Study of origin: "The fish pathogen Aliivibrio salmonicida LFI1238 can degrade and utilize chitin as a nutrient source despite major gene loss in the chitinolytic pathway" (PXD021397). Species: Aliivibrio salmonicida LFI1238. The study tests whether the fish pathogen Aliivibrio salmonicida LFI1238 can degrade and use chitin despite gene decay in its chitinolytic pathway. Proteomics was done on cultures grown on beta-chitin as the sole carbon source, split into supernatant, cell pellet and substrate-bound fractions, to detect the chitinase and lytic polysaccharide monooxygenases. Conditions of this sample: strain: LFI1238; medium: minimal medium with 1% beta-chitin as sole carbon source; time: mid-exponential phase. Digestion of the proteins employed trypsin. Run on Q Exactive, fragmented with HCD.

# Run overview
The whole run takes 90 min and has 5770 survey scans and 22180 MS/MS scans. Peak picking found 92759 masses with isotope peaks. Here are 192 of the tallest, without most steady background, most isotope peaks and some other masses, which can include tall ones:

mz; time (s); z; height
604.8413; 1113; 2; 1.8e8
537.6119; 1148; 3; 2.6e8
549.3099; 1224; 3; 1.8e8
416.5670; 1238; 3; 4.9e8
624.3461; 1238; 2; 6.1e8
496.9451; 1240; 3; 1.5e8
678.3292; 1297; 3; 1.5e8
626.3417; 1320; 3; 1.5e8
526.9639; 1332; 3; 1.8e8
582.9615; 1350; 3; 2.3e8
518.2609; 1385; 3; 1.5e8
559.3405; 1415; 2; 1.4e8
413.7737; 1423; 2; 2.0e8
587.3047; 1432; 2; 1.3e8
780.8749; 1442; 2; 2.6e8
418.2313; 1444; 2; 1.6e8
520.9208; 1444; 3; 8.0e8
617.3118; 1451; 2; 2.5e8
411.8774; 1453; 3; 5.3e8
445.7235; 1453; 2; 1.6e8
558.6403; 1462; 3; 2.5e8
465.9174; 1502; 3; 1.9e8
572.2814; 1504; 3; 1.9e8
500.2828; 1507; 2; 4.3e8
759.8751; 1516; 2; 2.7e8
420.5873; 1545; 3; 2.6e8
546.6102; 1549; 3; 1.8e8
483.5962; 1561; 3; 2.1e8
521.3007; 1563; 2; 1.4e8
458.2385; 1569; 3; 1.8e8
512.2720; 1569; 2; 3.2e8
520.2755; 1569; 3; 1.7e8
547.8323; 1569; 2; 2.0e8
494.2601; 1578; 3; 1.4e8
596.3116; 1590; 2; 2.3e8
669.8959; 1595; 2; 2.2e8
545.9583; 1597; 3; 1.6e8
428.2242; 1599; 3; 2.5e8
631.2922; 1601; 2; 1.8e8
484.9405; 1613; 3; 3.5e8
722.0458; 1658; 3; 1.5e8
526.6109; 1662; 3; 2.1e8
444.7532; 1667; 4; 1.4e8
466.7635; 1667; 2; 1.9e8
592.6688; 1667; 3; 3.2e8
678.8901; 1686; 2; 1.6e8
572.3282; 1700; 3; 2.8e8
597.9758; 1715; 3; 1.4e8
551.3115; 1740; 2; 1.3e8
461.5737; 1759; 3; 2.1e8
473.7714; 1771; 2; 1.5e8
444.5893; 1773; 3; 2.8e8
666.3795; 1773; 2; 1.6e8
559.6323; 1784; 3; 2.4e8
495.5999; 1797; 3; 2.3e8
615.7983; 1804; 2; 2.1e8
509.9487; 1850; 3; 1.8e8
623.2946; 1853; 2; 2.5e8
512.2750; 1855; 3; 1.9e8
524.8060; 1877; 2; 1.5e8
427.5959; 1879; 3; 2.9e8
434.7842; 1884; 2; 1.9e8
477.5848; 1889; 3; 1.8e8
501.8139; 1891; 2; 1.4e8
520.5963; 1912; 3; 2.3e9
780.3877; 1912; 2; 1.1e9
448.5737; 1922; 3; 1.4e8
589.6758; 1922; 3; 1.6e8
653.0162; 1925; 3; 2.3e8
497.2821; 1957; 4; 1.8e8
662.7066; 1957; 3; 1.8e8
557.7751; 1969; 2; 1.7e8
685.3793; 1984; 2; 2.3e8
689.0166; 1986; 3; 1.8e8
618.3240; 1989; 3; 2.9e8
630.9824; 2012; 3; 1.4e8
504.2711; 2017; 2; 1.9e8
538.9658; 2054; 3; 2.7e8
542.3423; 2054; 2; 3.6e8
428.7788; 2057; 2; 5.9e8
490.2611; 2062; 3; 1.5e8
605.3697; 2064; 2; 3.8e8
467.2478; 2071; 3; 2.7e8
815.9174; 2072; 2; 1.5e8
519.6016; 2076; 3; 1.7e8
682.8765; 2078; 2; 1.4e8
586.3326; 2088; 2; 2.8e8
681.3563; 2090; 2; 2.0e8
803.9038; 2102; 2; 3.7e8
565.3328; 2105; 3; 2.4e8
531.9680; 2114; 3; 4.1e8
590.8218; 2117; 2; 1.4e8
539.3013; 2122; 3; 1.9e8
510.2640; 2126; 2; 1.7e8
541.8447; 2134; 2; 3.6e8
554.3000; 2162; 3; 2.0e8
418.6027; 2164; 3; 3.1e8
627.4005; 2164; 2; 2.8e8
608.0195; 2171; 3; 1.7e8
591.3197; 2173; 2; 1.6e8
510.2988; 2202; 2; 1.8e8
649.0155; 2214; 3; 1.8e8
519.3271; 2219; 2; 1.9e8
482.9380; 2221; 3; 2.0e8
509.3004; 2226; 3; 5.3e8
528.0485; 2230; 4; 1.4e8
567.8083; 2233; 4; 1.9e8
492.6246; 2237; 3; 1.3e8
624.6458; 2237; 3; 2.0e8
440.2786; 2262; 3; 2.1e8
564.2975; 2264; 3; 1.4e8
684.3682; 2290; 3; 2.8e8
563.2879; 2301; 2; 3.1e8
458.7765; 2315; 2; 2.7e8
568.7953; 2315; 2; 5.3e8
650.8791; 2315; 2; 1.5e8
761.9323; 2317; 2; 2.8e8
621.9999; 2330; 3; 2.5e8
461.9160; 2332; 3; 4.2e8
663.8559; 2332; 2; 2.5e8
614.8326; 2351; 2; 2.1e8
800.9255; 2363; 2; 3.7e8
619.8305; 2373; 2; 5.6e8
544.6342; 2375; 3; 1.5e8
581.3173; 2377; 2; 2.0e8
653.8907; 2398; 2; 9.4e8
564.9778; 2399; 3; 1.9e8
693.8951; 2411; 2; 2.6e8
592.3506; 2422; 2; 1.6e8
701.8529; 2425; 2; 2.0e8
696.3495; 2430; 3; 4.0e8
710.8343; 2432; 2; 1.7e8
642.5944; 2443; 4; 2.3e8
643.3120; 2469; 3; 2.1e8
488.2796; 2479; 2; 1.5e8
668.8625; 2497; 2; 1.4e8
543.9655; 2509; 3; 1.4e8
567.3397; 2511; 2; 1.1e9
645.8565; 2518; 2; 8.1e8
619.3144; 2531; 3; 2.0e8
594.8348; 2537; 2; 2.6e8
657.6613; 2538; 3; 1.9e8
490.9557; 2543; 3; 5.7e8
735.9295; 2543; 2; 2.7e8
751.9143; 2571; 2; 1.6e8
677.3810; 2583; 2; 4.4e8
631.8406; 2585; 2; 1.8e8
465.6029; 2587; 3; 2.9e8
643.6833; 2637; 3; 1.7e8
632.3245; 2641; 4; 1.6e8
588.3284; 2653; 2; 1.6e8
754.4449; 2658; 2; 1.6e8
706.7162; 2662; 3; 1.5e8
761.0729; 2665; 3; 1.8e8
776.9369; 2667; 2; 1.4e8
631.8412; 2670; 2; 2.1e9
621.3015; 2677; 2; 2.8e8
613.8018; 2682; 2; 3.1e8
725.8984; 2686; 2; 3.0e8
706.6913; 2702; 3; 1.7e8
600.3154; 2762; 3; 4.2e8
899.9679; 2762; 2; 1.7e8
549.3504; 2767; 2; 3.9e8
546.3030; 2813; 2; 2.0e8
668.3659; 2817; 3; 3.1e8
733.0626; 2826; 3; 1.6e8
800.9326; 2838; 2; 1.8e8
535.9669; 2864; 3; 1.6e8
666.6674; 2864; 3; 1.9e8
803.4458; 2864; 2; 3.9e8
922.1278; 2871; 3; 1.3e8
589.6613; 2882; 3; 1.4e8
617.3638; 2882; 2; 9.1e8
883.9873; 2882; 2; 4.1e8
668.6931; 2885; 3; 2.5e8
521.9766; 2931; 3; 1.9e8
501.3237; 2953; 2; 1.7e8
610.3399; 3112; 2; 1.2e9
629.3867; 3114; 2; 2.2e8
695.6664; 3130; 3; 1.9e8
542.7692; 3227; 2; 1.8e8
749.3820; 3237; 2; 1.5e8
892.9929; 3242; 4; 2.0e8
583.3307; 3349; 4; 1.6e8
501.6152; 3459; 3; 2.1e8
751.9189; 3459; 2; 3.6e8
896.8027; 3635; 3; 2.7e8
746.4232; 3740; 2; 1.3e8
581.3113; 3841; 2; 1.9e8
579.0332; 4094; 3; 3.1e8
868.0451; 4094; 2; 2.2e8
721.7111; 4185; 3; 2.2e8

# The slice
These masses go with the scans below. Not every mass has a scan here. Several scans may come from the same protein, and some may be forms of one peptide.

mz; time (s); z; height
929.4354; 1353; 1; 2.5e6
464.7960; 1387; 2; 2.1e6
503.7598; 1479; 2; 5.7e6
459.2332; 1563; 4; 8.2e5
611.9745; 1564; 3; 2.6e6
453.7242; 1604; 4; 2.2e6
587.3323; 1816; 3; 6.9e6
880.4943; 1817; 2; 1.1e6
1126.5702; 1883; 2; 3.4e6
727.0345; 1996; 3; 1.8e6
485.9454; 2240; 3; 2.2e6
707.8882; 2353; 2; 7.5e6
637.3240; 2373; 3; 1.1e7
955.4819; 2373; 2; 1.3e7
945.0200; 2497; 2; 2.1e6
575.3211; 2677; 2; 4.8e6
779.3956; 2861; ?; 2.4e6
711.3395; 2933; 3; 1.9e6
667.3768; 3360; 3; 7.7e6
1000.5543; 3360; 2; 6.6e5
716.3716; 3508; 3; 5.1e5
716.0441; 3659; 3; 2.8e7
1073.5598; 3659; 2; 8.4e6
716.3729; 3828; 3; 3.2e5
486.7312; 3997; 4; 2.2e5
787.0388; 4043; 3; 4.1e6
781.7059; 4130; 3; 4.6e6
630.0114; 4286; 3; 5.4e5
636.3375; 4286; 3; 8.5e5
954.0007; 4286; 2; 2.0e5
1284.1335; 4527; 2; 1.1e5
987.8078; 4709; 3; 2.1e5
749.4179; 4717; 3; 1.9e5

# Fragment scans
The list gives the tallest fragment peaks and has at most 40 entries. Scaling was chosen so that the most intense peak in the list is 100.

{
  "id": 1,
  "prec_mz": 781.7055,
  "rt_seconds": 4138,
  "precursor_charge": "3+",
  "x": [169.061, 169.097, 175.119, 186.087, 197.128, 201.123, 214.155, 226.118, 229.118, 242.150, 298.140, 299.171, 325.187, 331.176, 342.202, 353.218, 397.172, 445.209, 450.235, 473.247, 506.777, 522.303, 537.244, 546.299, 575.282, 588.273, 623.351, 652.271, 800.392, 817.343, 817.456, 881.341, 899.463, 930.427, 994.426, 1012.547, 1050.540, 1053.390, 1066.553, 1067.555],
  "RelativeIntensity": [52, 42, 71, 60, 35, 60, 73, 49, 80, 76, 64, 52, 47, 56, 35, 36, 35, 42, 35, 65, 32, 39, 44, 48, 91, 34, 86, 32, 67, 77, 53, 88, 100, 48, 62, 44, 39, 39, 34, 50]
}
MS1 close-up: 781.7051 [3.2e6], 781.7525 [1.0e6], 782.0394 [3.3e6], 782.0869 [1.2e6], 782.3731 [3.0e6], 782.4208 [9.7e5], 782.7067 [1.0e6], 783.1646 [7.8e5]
Explained peaks: y1 175.12; y4 522.30; y5 623.35; y9 1066.55
Matches: {"MKDDEWMDILDTNLTSIFR": "60%", "something unlisted": "40%"}
Source protein: 3-oxoacyl-[acyl-carrier-protein] reductase (fabG, B6EJ00), if the peptide is right

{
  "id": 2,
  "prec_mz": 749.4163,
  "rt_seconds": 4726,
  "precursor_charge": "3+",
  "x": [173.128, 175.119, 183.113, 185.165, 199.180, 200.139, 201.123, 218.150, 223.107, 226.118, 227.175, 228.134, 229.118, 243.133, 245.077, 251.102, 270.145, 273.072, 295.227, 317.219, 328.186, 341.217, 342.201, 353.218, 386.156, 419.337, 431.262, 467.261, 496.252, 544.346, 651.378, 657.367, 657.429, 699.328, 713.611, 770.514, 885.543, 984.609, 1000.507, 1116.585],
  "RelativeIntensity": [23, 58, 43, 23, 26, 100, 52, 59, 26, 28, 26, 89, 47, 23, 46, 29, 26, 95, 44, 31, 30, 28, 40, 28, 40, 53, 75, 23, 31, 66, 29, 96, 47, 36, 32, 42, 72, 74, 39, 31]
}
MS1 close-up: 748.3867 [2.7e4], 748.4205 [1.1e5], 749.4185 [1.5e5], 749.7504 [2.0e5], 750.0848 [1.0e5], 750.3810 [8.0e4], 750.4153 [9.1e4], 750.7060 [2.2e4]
Explained peaks: y2 218.15; y3 317.22; y4 431.26; y5 544.35; y6 657.43; y7 770.51; y8 885.54; y9 984.61; b2 228.13; b6 699.33; y2-NH3 201.12; a2 200.14; internal LL-CO 199.18; internal SY-CO 223.11; internal LL 227.18; internal DL 229.12; internal LE 243.13; internal ED 245.08; internal SY 251.10; internal LVD 328.19; internal LLN 341.22; internal DLL 342.20
Matches: {"NLEDNLSISYLVDLLLNVAK": "99%"}
Source protein: SAM-dependent methyltransferase (VSAL_II1103, B6EPZ1)

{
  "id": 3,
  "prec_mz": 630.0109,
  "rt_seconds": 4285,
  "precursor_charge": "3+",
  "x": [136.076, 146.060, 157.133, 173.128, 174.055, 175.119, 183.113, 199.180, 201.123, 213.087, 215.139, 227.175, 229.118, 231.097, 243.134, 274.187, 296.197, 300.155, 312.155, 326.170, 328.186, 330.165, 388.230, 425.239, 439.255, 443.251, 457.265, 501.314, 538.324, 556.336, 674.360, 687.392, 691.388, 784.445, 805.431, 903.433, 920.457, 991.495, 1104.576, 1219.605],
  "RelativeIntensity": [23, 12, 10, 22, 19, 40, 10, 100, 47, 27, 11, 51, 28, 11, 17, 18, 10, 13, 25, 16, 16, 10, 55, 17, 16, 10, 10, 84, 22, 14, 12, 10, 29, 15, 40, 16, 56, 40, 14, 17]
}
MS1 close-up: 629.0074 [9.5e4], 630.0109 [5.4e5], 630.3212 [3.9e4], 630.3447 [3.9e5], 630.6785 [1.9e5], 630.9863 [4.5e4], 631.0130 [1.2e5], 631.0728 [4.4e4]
Explained peaks: y1 175.12; y10 1104.58; b2 229.12; b3 330.17; b4 443.25; b5 556.34; b7 784.45; b3-H2O 312.16; b4-H2O 425.24; b5-H2O 538.32; a2 201.12; internal DIP 326.17; internal LDIP 439.26
Matches: {"LDTILDIPVTISM(ox)EVGR": "90%"}
Source protein: Flagellar motor switch protein FliN (fliN, B6EJD0)

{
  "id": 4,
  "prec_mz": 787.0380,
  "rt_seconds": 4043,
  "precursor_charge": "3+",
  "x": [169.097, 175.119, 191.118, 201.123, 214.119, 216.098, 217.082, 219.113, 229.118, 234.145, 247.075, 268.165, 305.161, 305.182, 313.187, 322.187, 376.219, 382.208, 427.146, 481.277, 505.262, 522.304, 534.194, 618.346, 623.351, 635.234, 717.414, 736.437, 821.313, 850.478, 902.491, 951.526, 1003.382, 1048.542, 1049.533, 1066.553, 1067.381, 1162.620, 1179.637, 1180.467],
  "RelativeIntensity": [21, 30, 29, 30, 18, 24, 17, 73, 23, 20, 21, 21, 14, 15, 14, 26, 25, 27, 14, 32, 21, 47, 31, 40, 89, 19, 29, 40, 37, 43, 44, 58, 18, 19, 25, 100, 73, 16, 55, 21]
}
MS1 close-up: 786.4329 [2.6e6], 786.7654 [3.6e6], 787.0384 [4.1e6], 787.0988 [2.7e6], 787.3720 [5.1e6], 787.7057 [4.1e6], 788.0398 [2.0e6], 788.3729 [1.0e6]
Explained peaks: y1 175.12; y2 322.19; y4 522.30; y5 623.35; y6 736.44; y7 850.48; y8 951.53; y9 1066.55; y10 1179.64; b5 635.23; b6 821.31; b8 1067.38; b8^2 534.19; b9 1180.47; y2-NH3 305.16; y9-H2O 1048.54; y9-NH3 1049.53; y10-NH3 1162.62; b8-CH4SO 1003.38; internal SI 201.12; internal TN 216.10; internal DT 217.08; internal DI 229.12; internal MD 247.08
Matches: {"M(ox)KDDEWMDILDTNLTSIFR": "99%"}
Source protein: 3-oxoacyl-[acyl-carrier-protein] reductase (fabG, B6EJ00)
Another precursor seems to contribute: FALPAVNVVNTDTINAVLEAASK/3 at m/z 786.43, with b2 219.11; y2 234.15; y3 305.18; y4 376.22; y5 505.26; y6 618.35; y7 717.41; y9 902.49

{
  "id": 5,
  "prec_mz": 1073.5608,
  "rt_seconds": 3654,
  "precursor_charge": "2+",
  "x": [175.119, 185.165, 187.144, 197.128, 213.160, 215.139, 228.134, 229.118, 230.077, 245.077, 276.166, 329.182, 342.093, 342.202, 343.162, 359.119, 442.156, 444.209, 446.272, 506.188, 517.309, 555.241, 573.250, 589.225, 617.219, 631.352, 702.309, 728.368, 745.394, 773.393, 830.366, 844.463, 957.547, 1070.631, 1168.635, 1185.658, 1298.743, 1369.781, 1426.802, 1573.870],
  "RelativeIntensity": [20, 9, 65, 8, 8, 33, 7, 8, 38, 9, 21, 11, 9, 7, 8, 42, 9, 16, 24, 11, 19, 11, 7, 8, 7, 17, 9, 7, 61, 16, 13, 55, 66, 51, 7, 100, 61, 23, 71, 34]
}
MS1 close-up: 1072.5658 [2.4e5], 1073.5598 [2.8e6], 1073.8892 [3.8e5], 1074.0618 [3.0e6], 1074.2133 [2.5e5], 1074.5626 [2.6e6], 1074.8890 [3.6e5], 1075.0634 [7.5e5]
Explained peaks: y1 175.12; y2 276.17; y4 446.27; y5 517.31; y6 631.35; y7 745.39; y8 844.46; y9 957.55; y10 1070.63; y11 1185.66; y12 1298.74; y13 1369.78; y14 1426.80; y15 1573.87; b2 215.14; b3 329.18; b4 444.21; b5 573.25; y7-NH3 728.37; y11-NH3 1168.64; b2-H2O 197.13; b5-H2O 555.24; b6-H2O 702.31; b8-H2O 830.37; a2 187.14; internal LV-CO 185.17; internal LV 213.16; internal IN 228.13; internal ID 229.12; internal ND 230.08; internal DE 245.08; internal IDI 342.20; internal IND 343.16; internal NDE 359.12; internal NDEF 506.19
Matches: {"TINDEFGAIDILVNNAGITR": "99%"}
Source protein: 3-oxoacyl-[acyl-carrier-protein] reductase (fabG, B6EJ00)

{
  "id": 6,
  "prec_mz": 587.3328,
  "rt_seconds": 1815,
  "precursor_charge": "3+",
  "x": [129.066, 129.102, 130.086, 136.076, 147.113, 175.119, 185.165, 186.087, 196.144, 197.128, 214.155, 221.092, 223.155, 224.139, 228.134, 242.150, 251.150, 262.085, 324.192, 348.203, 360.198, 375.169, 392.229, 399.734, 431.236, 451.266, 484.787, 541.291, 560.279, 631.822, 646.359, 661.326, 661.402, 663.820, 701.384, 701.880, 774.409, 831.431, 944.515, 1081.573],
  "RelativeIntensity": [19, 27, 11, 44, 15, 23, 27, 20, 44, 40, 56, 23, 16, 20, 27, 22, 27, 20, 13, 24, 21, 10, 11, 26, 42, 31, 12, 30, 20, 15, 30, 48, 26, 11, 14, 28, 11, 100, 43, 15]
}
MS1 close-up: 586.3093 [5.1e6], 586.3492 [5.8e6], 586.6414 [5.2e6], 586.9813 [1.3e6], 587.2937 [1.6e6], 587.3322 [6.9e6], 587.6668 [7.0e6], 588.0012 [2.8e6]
Explained peaks: y1 175.12; y4 360.20; y5 431.24; y6 560.28; y7 661.33; y8 774.41; y9 831.43; y10 944.52; y11 1081.57; y11^2 541.29; y13^2 646.36; b2 242.15; y14-H2O^2 701.38; y14-NH3^2 701.88; b2-H2O 224.14; b3-NH3 324.19; b4-H2O 451.27; b6-H2O 661.40; b7-H2O^2 399.73; b9-H2O^2 484.79; a2 214.16; internal AG 129.07; internal AGG 186.09; internal LH-CO 223.16; internal VQ 228.13; internal LH 251.15; internal PLH 348.20
Matches: {"QIVQPLHLGITEAGGAR": "99%"}
Source protein: 4-hydroxy-3-methylbut-2-en-1-yl diphosphate synthase (flavodoxin) (ispG, B6EGY7)

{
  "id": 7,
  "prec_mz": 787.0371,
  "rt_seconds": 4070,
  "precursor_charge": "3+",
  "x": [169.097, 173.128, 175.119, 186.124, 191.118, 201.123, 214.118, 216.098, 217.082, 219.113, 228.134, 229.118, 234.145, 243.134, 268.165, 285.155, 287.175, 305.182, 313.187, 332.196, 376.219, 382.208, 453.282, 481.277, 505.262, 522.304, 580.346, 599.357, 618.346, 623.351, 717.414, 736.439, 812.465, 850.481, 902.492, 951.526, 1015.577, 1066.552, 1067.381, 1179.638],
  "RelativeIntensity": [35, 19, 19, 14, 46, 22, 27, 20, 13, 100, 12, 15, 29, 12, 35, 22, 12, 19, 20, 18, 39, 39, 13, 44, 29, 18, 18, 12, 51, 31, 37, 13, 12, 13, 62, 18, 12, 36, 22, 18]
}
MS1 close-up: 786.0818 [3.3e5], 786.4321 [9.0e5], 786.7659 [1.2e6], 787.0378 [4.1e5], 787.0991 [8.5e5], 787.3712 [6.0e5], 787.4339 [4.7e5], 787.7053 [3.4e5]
Same precursor as scan 4 and at about the same time. A modification may sit on another residue here, which would move the fragments between the two sites. Recurring here: scan 4's y1, y4, y5, y6, y7, y8, y9 and y10.
Explained peaks: y1 175.12; y4 522.30; y5 623.35; y6 736.44; y7 850.48; y8 951.53; y9 1066.55; y10 1179.64; b8 1067.38
Matches: {"MKDDEWM(ox)DILDTNLTSIFR": "60%", "M(ox)KDDEWMDILDTNLTSIFR": "40%"}
Localization is not certain.
Source protein: 3-oxoacyl-[acyl-carrier-protein] reductase (fabG, B6EJ00)
Another precursor seems to contribute: FALPAVNVVNTDTINAVLEAASK/3 at m/z 786.43, with b2 219.11; y2 234.15; y3 305.18; b3 332.20; y4 376.22; y5 505.26; b6 599.36; y6 618.35; y7 717.41; b8 812.47; y9 902.49; y10 1015.58

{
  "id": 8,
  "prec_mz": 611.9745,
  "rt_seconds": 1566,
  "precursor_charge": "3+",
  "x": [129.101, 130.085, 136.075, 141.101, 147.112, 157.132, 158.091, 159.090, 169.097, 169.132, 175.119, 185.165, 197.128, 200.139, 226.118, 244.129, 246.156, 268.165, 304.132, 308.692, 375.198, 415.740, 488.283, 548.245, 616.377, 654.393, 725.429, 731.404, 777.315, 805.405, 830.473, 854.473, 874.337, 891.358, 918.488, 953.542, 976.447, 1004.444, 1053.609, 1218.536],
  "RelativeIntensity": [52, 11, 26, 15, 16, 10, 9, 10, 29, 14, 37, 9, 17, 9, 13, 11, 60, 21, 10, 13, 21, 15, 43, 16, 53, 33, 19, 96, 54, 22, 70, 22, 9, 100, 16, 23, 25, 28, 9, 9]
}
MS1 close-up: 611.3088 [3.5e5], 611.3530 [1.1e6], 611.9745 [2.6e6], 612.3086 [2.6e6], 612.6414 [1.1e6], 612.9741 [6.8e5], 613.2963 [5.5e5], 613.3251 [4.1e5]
Explained peaks: y1 175.12; y2 246.16; y3 375.20; y4 488.28; y5 616.38; y5^2 308.69; y6 731.40; y7 830.47; y7^2 415.74; b4 548.25; b6 777.32; b7 891.36; b8 1004.44; b10 1218.54; y1-NH3 158.09; b7-NH3 874.34; a8 976.45; internal DK 244.13
Matches: {"ERFDNDNIVDKLEAR": "99%"}
Source protein: 4-hydroxy-3-methylbut-2-en-1-yl diphosphate synthase (flavodoxin) (ispG, B6EGY7)
Another precursor seems to contribute: APVVEAPLAPTR/2 at m/z 610.85, with b2 169.10; b3 268.17; y6 654.39; y7 725.43; y8 854.47; y9 953.54

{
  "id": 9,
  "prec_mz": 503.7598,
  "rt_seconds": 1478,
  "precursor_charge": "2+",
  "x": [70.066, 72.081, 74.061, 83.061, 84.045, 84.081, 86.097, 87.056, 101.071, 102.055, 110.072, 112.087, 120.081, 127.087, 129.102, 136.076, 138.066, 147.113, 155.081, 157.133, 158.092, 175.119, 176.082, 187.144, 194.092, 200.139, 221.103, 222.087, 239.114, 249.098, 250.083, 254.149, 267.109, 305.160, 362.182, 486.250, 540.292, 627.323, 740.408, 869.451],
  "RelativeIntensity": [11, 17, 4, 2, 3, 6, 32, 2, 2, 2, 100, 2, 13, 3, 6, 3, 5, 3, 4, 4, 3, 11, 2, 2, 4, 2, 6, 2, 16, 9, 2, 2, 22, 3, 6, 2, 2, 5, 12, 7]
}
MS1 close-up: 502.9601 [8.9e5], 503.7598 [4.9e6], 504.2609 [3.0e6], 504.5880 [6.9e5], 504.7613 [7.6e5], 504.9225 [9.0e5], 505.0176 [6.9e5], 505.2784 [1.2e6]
Explained peaks: y1 175.12; y4 540.29; y5 627.32; y6 740.41; y7 869.45; b2 267.11; y1-NH3 158.09; y2-NH3 305.16; b2-H2O 249.10; b3-H2O 362.18; a2 239.11; imm(E-H2O) 84.05; imm(L/I) 86.10; imm(E) 102.06; imm(H) 110.07; imm(R-NH3) 112.09; imm(F) 120.08
Matches: {"HELSAFFR": "99%"}
Source protein: DUF1456 domain-containing protein (VSAL_I1323, B6EKC4)

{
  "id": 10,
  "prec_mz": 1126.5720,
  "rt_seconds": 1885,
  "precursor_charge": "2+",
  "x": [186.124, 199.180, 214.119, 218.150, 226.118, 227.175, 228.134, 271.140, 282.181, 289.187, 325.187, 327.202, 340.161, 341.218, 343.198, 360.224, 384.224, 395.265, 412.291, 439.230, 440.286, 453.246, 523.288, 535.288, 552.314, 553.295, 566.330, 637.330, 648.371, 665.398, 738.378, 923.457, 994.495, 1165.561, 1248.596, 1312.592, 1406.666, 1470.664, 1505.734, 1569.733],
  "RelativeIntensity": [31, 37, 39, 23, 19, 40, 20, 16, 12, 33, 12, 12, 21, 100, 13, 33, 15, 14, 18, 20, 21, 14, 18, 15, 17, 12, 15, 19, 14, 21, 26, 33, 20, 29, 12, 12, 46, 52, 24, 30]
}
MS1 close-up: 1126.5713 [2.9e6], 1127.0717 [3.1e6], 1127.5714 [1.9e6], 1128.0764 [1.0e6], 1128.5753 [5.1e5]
Explained peaks: y2 218.15; y3 289.19; y4 360.22; y5 523.29; y6 637.33; y7 738.38; y9 923.46; y10 994.50; y12 1165.56; y13 1312.59; y15 1470.66; y16 1569.73; b2 227.18; b3 341.22; b4 440.29; y4-NH3 343.20; y13-CH4SO 1248.60; y15-CH4SO 1406.67; y16-CH4SO 1505.73; b6-H2O 566.33; b7-H2O 665.40; a2 199.18; a4 412.29; internal NV-CO 186.12; internal NV 214.12; internal IN 228.13; internal NVG 271.14; internal INV 327.20; internal INVG 384.22
Matches: {"IINVGSVVGTM(ox)GNAGQTNYAAAK": "99%"}
Source protein: 3-oxoacyl-[acyl-carrier-protein] reductase (fabG, B6EJ00)

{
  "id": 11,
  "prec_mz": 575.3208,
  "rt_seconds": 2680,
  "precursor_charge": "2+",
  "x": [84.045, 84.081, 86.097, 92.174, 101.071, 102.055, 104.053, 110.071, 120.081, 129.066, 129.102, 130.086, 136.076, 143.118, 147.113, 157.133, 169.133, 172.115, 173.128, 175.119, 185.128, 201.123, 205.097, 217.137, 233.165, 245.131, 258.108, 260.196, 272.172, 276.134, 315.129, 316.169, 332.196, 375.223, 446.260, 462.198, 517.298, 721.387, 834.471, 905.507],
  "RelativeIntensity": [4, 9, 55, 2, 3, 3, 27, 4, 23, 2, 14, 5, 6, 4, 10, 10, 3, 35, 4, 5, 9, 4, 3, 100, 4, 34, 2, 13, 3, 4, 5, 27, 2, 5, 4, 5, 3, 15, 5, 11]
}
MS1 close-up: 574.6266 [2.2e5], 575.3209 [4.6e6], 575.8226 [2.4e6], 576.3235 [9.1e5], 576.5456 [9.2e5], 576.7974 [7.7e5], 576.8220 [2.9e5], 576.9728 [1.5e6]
Explained peaks: y1 147.11; y2 260.20; y3 375.22; y4 446.26; y5 517.30; y7 721.39; y8 834.47; y9 905.51; b2 245.13; b3 316.17; y1-H2O 129.10; y1-NH3 130.09; a2 217.14; internal GA-CO 101.07; internal GA 129.07; internal IA-CO 157.13; internal IA 185.13; internal FG 205.10; internal AAD 258.11; internal FGA 276.13; internal GAAD 315.13; internal ALF 332.20; imm(K-NH3) 84.08; imm(L/I) 86.10; imm(M) 104.05; imm(F) 120.08
Matches: {"MIALFGAADLK": "99%"}
Source protein: DUF1456 domain-containing protein (VSAL_I1323, B6EKC4)

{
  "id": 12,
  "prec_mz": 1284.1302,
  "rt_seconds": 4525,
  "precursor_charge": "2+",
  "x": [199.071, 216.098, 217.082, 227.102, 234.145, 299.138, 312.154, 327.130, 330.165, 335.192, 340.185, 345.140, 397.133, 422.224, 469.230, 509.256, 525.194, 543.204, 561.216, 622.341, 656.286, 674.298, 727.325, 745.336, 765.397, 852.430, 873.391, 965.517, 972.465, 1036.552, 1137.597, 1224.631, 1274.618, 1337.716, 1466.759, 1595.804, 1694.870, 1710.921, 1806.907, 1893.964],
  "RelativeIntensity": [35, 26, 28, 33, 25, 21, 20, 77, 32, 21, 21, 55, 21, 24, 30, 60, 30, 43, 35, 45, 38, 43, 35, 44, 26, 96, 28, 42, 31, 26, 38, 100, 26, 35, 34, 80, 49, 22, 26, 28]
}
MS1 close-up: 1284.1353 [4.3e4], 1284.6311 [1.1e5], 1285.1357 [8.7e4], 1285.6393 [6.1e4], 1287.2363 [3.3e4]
Explained peaks: none made
Matches: no reliable match

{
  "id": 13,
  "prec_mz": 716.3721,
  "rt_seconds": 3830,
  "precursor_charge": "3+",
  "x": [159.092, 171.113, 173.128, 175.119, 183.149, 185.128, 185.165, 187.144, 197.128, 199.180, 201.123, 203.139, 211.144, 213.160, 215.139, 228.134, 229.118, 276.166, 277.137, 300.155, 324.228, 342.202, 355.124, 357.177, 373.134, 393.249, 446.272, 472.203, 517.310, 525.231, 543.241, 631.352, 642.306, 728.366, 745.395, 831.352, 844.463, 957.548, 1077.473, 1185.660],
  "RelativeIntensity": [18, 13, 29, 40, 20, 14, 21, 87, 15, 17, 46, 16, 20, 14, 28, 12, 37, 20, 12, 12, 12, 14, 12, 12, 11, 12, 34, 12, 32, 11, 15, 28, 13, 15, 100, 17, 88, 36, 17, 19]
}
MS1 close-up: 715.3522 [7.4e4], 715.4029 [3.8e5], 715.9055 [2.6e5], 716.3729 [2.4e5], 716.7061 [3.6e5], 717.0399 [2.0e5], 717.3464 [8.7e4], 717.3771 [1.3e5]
Compared with scan 5, the neutral mass is about 0.99 Da heavier. Recurring here: scan 5's y2, y4, y5, y6, y7, y8, y9 and y11.
Explained peaks: y1 175.12; y2 276.17; y4 446.27; y5 517.31; y6 631.35; y7 745.40; y8 844.46; y9 957.55; y11 1185.66; b2 215.14; b10 1077.47; y7-NH3 728.37; b2-H2O 197.13; b8-H2O 831.35; a2 187.14; internal GI 171.11; internal AI 185.13; internal LV-CO 185.17; internal IN(deam)-CO 201.12; internal LV 213.16; internal IN(deam) 229.12; internal AID 300.16; internal IDI 342.20; internal GAID 357.18
Matches: {"TIN(deam)DEFGAIDILVNNAGITR": "85%", "something unlisted": "15%"}
Source protein: 3-oxoacyl-[acyl-carrier-protein] reductase (fabG, B6EJ00)

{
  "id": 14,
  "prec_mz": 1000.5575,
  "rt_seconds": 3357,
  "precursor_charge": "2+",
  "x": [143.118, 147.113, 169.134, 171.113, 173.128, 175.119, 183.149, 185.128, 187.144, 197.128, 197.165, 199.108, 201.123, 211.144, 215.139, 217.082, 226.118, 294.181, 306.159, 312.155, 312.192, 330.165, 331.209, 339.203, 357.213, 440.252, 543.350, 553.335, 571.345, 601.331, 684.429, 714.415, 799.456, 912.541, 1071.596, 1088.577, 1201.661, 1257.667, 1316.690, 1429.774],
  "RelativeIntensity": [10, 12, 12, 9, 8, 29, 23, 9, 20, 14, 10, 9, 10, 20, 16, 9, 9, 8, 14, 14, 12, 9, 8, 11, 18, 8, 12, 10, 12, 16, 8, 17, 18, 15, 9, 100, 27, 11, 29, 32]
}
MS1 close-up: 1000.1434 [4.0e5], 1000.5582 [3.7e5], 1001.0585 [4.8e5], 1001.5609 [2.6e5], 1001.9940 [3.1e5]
Explained peaks: y1 175.12; y3 331.21; y10 1088.58; y11 1201.66; y11^2 601.33; y12 1316.69; y13 1429.77; b3 357.21; b5 571.35; b6 684.43; b7 799.46; b8 912.54; b3-H2O 339.20; b4-H2O 440.25; b5-H2O 553.34; a5 543.35; internal PV-CO 169.13; internal VT-CO 173.13; internal IP-CO 183.15; internal TI-CO 187.14; internal PV 197.13; internal VT 201.12; internal IP 211.14; internal TI 215.14; internal DT 217.08; internal LDT-H2O 312.16; internal LDT 330.17
Matches: {"KLDTILDIPVTISMEVGR": "90%"}
Source protein: Flagellar motor switch protein FliN (fliN, B6EJD0)

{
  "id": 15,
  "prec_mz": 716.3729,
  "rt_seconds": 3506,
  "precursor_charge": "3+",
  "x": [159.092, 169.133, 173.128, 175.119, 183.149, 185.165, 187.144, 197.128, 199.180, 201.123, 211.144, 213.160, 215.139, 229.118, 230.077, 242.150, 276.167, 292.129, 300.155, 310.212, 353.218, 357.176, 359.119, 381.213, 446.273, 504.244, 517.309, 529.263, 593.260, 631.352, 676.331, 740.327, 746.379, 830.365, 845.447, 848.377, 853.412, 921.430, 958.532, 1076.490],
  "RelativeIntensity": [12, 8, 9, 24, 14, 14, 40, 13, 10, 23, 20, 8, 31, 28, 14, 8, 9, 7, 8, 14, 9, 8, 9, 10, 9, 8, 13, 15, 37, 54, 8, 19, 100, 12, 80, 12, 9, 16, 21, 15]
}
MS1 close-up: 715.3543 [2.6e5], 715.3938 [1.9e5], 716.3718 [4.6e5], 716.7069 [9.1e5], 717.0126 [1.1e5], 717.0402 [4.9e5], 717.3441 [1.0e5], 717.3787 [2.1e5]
The same precursor as scan 13, but 5 min earlier. A modification may sit on another residue here, which would move the fragments between the two sites. Shared peaks include scan 13's b2, y1, y2, y4, y5 and y6.
Explained peaks: y1 175.12; y2 276.17; y4 446.27; y5 517.31; y6 631.35; y7 746.38; y8 845.45; y9 958.53; b2 215.14; b8 848.38; b10 1076.49; b2-H2O 197.13; b8-H2O 830.37; a2 187.14; internal LV-CO 185.17; internal ID-CO 201.12; internal LV 213.16; internal ID 229.12; internal ND 230.08; internal GAI 242.15; internal AID 300.16; internal GAID 357.18; internal NDE 359.12
Matches: {"TINDEFGAIDILVN(deam)NAGITR": "98%"}
Source protein: 3-oxoacyl-[acyl-carrier-protein] reductase (fabG, B6EJ00)

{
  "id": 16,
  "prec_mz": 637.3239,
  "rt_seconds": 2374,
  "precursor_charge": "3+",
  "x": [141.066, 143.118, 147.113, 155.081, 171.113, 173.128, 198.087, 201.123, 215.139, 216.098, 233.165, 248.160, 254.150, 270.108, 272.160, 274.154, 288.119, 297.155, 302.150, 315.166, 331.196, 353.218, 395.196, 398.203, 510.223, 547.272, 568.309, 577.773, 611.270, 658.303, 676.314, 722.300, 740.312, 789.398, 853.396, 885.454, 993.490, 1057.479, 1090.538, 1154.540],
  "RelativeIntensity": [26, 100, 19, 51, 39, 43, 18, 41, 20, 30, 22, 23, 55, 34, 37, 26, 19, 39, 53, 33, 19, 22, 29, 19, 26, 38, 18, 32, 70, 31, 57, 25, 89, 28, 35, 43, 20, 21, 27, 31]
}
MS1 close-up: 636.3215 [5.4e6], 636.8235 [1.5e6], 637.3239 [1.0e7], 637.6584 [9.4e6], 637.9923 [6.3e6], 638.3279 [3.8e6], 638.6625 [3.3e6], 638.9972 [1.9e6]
Explained peaks: y1 147.11; y2 248.16; y3 395.20; y4 510.22; y5 611.27; y6 740.31; y7 853.40; y9 1057.48; y10 1154.54; y10^2 577.77; b2 171.11; b3 272.16; y3-CH4SO 331.20; y5-CH4SO 547.27; y6-CH4SO 676.31; y6-H2O 722.30; y7-CH4SO 789.40; y9-CH4SO 993.49; y10-CH4SO 1090.54; b3-H2O 254.15; b4-H2O 353.22; b6-H2O 568.31; a2 143.12; internal PG 155.08; internal TV-CO 173.13; internal NT-H2O 198.09; internal TV 201.12; internal IT 215.14; internal NT 216.10; internal TVN-H2O 297.16; internal PGF 302.15; internal TVN 315.17
Matches: {"GITVNTVAPGFIETDM(ox)TK": "99%"}
Source protein: 3-oxoacyl-[acyl-carrier-protein] reductase (fabG, B6EJ00)

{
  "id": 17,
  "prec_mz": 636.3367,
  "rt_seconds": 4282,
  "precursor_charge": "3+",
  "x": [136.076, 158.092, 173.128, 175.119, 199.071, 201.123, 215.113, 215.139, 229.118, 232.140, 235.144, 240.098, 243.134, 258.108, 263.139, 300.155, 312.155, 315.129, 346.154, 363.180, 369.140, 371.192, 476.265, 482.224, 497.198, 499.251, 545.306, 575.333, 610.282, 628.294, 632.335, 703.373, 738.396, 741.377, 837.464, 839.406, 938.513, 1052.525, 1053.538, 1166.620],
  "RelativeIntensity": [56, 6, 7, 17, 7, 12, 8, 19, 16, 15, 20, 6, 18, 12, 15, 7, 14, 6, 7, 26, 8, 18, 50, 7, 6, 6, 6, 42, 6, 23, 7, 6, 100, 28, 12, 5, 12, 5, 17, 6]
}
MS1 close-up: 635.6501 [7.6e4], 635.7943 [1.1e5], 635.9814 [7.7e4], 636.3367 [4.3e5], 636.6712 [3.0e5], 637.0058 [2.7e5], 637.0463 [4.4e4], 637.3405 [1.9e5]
Explained peaks: y1 175.12; y2 232.14; y3 363.18; y4 476.27; y5 575.33; y6 738.40; y7 837.46; y8 938.51; y9 1053.54; y10 1166.62; b2 243.13; b3 371.19; b6 628.29; b7 741.38; y1-NH3 158.09; y2-NH3 215.11; y3-NH3 346.15; b6-H2O 610.28; b10-H2O 1052.53; a2 215.14; internal TV-CO 173.13; internal TV 201.12; internal ID 229.12; internal VY-CO 235.14; internal EQ-H2O 240.10; internal EQ 258.11; internal VY 263.14; internal DAI 300.16; internal QAD 315.13; imm(Y) 136.08
Matches: {"IEQADAIIDTVYVLMGR": "99%"}
Source protein: SAM-dependent methyltransferase (VSAL_II1103, B6EPZ1)

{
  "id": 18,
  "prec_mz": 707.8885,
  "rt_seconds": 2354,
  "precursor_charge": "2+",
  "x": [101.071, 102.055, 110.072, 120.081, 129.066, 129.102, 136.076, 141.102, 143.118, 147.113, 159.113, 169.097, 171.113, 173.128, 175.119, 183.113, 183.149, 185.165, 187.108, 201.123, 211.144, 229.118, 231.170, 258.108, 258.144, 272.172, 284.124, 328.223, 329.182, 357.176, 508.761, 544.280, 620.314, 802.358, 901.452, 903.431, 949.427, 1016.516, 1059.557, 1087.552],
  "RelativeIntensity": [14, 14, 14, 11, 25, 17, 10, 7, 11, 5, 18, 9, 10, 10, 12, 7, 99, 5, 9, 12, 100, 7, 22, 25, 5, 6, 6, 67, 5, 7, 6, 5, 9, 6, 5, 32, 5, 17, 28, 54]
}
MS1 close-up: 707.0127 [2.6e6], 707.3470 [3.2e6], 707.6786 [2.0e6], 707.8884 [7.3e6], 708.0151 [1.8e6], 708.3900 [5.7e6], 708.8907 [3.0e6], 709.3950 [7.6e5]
Explained peaks: y2 231.17; y3 328.22; b2 187.11; b5 620.31; b8 903.43; b9 1016.52; b9^2 508.76; b10 1087.55; b10^2 544.28; b2-H2O 169.10; b3-NH3 284.12; a2 159.11; a10 1059.56; imm(Y) 136.08
Matches: {"SVNYRPADLAPLV": "99%"}
Source protein: SAM-dependent methyltransferase (VSAL_II1103, B6EPZ1)

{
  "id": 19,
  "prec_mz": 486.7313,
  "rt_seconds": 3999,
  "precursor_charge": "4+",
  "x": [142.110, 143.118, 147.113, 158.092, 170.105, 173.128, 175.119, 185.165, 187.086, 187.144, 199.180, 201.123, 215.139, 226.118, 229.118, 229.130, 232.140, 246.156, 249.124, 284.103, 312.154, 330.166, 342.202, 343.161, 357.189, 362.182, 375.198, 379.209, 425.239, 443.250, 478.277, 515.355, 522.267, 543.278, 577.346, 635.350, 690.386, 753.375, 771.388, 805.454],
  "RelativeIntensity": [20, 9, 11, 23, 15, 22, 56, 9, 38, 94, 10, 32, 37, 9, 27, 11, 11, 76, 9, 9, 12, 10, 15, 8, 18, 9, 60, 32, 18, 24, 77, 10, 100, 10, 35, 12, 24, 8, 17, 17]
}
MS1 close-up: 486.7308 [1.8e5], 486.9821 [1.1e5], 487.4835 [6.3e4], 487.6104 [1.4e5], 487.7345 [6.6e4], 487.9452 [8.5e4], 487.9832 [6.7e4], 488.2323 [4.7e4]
Explained peaks: none made
Matches: none found

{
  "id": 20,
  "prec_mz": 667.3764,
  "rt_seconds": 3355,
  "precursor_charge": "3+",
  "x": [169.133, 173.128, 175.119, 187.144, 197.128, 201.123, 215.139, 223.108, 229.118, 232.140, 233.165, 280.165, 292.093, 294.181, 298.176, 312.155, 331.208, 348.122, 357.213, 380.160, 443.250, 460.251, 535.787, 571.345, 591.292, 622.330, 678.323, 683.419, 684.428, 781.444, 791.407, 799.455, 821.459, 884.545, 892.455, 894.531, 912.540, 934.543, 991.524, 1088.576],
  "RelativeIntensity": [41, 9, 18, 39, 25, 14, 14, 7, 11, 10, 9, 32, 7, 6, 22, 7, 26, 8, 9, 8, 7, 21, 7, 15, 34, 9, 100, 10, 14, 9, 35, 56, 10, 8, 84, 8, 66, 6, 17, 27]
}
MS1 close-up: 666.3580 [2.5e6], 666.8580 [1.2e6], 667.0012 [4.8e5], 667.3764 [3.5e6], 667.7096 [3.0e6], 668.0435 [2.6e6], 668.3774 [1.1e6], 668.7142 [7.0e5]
The same neutral mass as scan 14, in a different charge state and at about the same time. The peaks in common include that scan's b3, b5, b6, b7, b8, y1, y3 and y10.
Explained peaks: y1 175.12; y2 232.14; y3 331.21; y4 460.25; y5 591.29; y6 678.32; y7 791.41; y8 892.46; y9 991.52; y10 1088.58; b3 357.21; b5 571.35; b6 684.43; b7 799.46; b8 912.54; y10-H2O^2 535.79; b7-H2O 781.44; b8-H2O 894.53; a8 884.55; internal PV-CO 169.13; internal VT-CO 173.13; internal TI-CO 187.14; internal PV 197.13; internal VT 201.12; internal TI 215.14; internal LD 229.12; internal PVT-H2O 280.17; internal PVT 298.18; internal SME 348.12; internal LDTI 443.25
Matches: {"KLDTILDIPVTISMEVGR": "99%"}
Source protein: Flagellar motor switch protein FliN (fliN, B6EJD0)

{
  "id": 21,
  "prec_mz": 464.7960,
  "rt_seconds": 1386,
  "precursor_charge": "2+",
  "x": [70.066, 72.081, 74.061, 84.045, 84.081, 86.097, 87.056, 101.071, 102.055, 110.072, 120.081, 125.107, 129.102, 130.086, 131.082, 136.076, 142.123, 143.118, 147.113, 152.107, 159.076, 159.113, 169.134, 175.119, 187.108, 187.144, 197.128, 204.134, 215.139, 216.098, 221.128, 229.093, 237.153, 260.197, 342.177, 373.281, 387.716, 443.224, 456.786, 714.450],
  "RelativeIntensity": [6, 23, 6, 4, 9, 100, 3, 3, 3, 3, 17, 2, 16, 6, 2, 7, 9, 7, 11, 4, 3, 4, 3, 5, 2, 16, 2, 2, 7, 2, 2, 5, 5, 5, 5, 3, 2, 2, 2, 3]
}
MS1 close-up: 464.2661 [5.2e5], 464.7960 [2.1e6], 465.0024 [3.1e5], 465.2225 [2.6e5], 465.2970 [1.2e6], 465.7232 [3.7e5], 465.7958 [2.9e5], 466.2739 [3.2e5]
Explained peaks: y1 147.11; y2 260.20; y3 373.28; y6 714.45; b2 215.14; b4 443.22; y1-H2O 129.10; y1-NH3 130.09; b2-H2O 197.13; a2 187.14; internal TN 216.10; internal NN 229.09; internal NNI 342.18; imm(T) 74.06; imm(K-NH3) 84.08; imm(L/I) 86.10; imm(N) 87.06
Matches: {"LTNNIILK": "99%"}
Source protein: DUF1456 domain-containing protein (VSAL_I1323, B6EKC4)

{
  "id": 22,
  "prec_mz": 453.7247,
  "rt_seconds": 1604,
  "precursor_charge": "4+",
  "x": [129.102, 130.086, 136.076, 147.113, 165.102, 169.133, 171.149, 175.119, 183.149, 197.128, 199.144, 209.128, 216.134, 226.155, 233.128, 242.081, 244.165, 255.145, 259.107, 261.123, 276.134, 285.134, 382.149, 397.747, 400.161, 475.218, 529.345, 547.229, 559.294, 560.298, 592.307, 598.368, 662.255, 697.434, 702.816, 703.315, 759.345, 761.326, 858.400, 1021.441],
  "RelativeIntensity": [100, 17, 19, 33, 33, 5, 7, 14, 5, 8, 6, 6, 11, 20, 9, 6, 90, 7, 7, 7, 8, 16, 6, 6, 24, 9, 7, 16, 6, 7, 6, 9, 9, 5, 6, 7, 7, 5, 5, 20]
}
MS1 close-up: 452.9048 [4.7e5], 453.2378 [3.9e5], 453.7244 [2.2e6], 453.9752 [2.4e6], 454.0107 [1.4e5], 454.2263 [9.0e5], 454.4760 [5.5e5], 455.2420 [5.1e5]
Explained peaks: none made
Matches: no reliable match

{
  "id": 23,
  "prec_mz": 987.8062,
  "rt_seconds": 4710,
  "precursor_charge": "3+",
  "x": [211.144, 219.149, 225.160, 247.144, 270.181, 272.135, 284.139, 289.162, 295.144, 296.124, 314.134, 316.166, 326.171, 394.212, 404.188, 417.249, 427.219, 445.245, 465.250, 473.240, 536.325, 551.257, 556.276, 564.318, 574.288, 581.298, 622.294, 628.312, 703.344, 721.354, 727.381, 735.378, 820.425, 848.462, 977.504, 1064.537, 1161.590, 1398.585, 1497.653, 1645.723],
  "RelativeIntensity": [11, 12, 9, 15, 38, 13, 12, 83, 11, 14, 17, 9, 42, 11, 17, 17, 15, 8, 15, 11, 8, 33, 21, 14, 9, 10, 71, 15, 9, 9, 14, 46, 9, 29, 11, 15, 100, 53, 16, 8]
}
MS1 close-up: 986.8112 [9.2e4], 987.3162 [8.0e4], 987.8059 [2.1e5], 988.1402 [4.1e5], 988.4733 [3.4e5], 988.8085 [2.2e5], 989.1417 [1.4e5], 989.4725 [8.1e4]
Explained peaks: none made
Matches: no reliable match

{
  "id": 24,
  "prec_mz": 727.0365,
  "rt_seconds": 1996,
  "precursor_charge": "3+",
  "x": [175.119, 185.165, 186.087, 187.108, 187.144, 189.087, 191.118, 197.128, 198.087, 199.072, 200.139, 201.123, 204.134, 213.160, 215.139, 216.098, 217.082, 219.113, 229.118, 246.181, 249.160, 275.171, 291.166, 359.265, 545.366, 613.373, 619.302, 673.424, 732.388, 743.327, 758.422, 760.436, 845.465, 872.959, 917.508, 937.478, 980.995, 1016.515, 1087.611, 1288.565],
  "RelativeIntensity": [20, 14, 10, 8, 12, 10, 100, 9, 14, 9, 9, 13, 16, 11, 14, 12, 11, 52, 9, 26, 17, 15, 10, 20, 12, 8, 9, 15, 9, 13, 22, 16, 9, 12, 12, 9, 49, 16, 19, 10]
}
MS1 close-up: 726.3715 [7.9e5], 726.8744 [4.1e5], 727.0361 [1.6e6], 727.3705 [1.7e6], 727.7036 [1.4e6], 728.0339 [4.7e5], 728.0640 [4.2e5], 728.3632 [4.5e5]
Explained peaks: y2 246.18; y3 359.27; y5 545.37; y6 673.42; y13^2 758.42; y15^2 872.96; y16^2 937.48; y17^2 981.00; y18^2 1016.52; b2 219.11; a2 191.12; internal VL-CO 185.17; internal SV 187.11; internal TI-CO 187.14; internal SE-CO 189.09; internal TI-H2O 197.13; internal QS-H2O 198.09; internal SE-H2O 199.07; internal VL 213.16; internal TI 215.14; internal QS 216.10; internal SE 217.08
Matches: {"FASENDVREDETIQSVLVK": "99%"}
Source protein: Uncharacterized protein (VSAL_I1500, B6EL85)

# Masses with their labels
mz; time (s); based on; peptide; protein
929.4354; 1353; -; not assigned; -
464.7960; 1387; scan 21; LTNNIILK; DUF1456 domain-containing protein (B6EKC4)
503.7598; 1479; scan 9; HELSAFFR; DUF1456 domain-containing protein (B6EKC4)
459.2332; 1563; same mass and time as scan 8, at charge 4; ERFDNDNIVDKLEAR; ispG
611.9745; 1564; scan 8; ERFDNDNIVDKLEAR; ispG
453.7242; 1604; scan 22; not assigned; -
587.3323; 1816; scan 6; QIVQPLHLGITEAGGAR; ispG
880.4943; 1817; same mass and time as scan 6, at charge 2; QIVQPLHLGITEAGGAR; ispG
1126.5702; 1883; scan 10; IINVGSVVGTM(ox)GNAGQTNYAAAK; fabG
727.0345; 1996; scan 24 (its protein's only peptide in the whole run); FASENDVREDETIQSVLVK; Uncharacterized protein (B6EL85) (rests on one peptide)
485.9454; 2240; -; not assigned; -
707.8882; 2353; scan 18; SVNYRPADLAPLV; SAM-dependent methyltransferase (B6EPZ1)
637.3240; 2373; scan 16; GITVNTVAPGFIETDM(ox)TK; fabG
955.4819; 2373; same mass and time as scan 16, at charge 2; GITVNTVAPGFIETDM(ox)TK; fabG
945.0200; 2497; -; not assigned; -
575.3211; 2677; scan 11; MIALFGAADLK; DUF1456 domain-containing protein (B6EKC4)
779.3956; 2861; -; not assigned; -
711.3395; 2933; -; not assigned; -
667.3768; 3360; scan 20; KLDTILDIPVTISMEVGR; fliN
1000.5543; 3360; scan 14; KLDTILDIPVTISMEVGR; fliN
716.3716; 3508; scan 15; TINDEFGAIDILVN(deam)NAGITR; fabG
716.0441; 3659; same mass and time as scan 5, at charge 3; TINDEFGAIDILVNNAGITR; fabG
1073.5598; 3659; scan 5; TINDEFGAIDILVNNAGITR; fabG
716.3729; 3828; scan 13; TIN(deam)DEFGAIDILVNNAGITR; fabG
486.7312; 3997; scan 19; not assigned; -
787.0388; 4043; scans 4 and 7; M(ox)KDDEWMDILDTNLTSIFR; fabG
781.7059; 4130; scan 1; MKDDEWMDILDTNLTSIFR (uncertain); fabG, if the peptide is right
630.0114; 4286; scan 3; LDTILDIPVTISM(ox)EVGR; fliN
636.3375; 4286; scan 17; IEQADAIIDTVYVLMGR; SAM-dependent methyltransferase (B6EPZ1)
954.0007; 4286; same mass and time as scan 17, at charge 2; IEQADAIIDTVYVLMGR; SAM-dependent methyltransferase (B6EPZ1)
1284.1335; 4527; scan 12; not assigned; -
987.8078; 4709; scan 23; not assigned; -
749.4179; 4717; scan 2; NLEDNLSISYLVDLLLNVAK; SAM-dependent methyltransferase (B6EPZ1)

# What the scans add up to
- Scans 2, 17 and 18: 3 peptides of SAM-dependent methyltransferase (VSAL_II1103, B6EPZ1). These scans cover residues 61-77, 85-104 and 178-190 of its 190 residues.
- Scans 3, 14 and 20: 2 peptides of Flagellar motor switch protein FliN (fliN, B6EJD0). These scans cover residues 44-61 of its 127 residues.
- Scans 4, 5, 7, 10, 13, 15 and 16: 4 peptides of 3-oxoacyl-[acyl-carrier-protein] reductase (fabG, B6EJ00). These scans cover residues 73-92, 99-117, 134-156 and 174-191 of its 245 residues. Scan 1 may belong here too.
- Scans 6 and 8: 2 peptides of 4-hydroxy-3-methylbut-2-en-1-yl diphosphate synthase (flavodoxin) (ispG, B6EGY7). These scans cover residues 198-214 and 338-352 of its 372 residues.
- Scans 9, 11 and 21: 3 peptides of DUF1456 domain-containing protein (VSAL_I1323, B6EKC4). These scans cover residues 21-31, 83-90 and 117-124 of its 164 residues.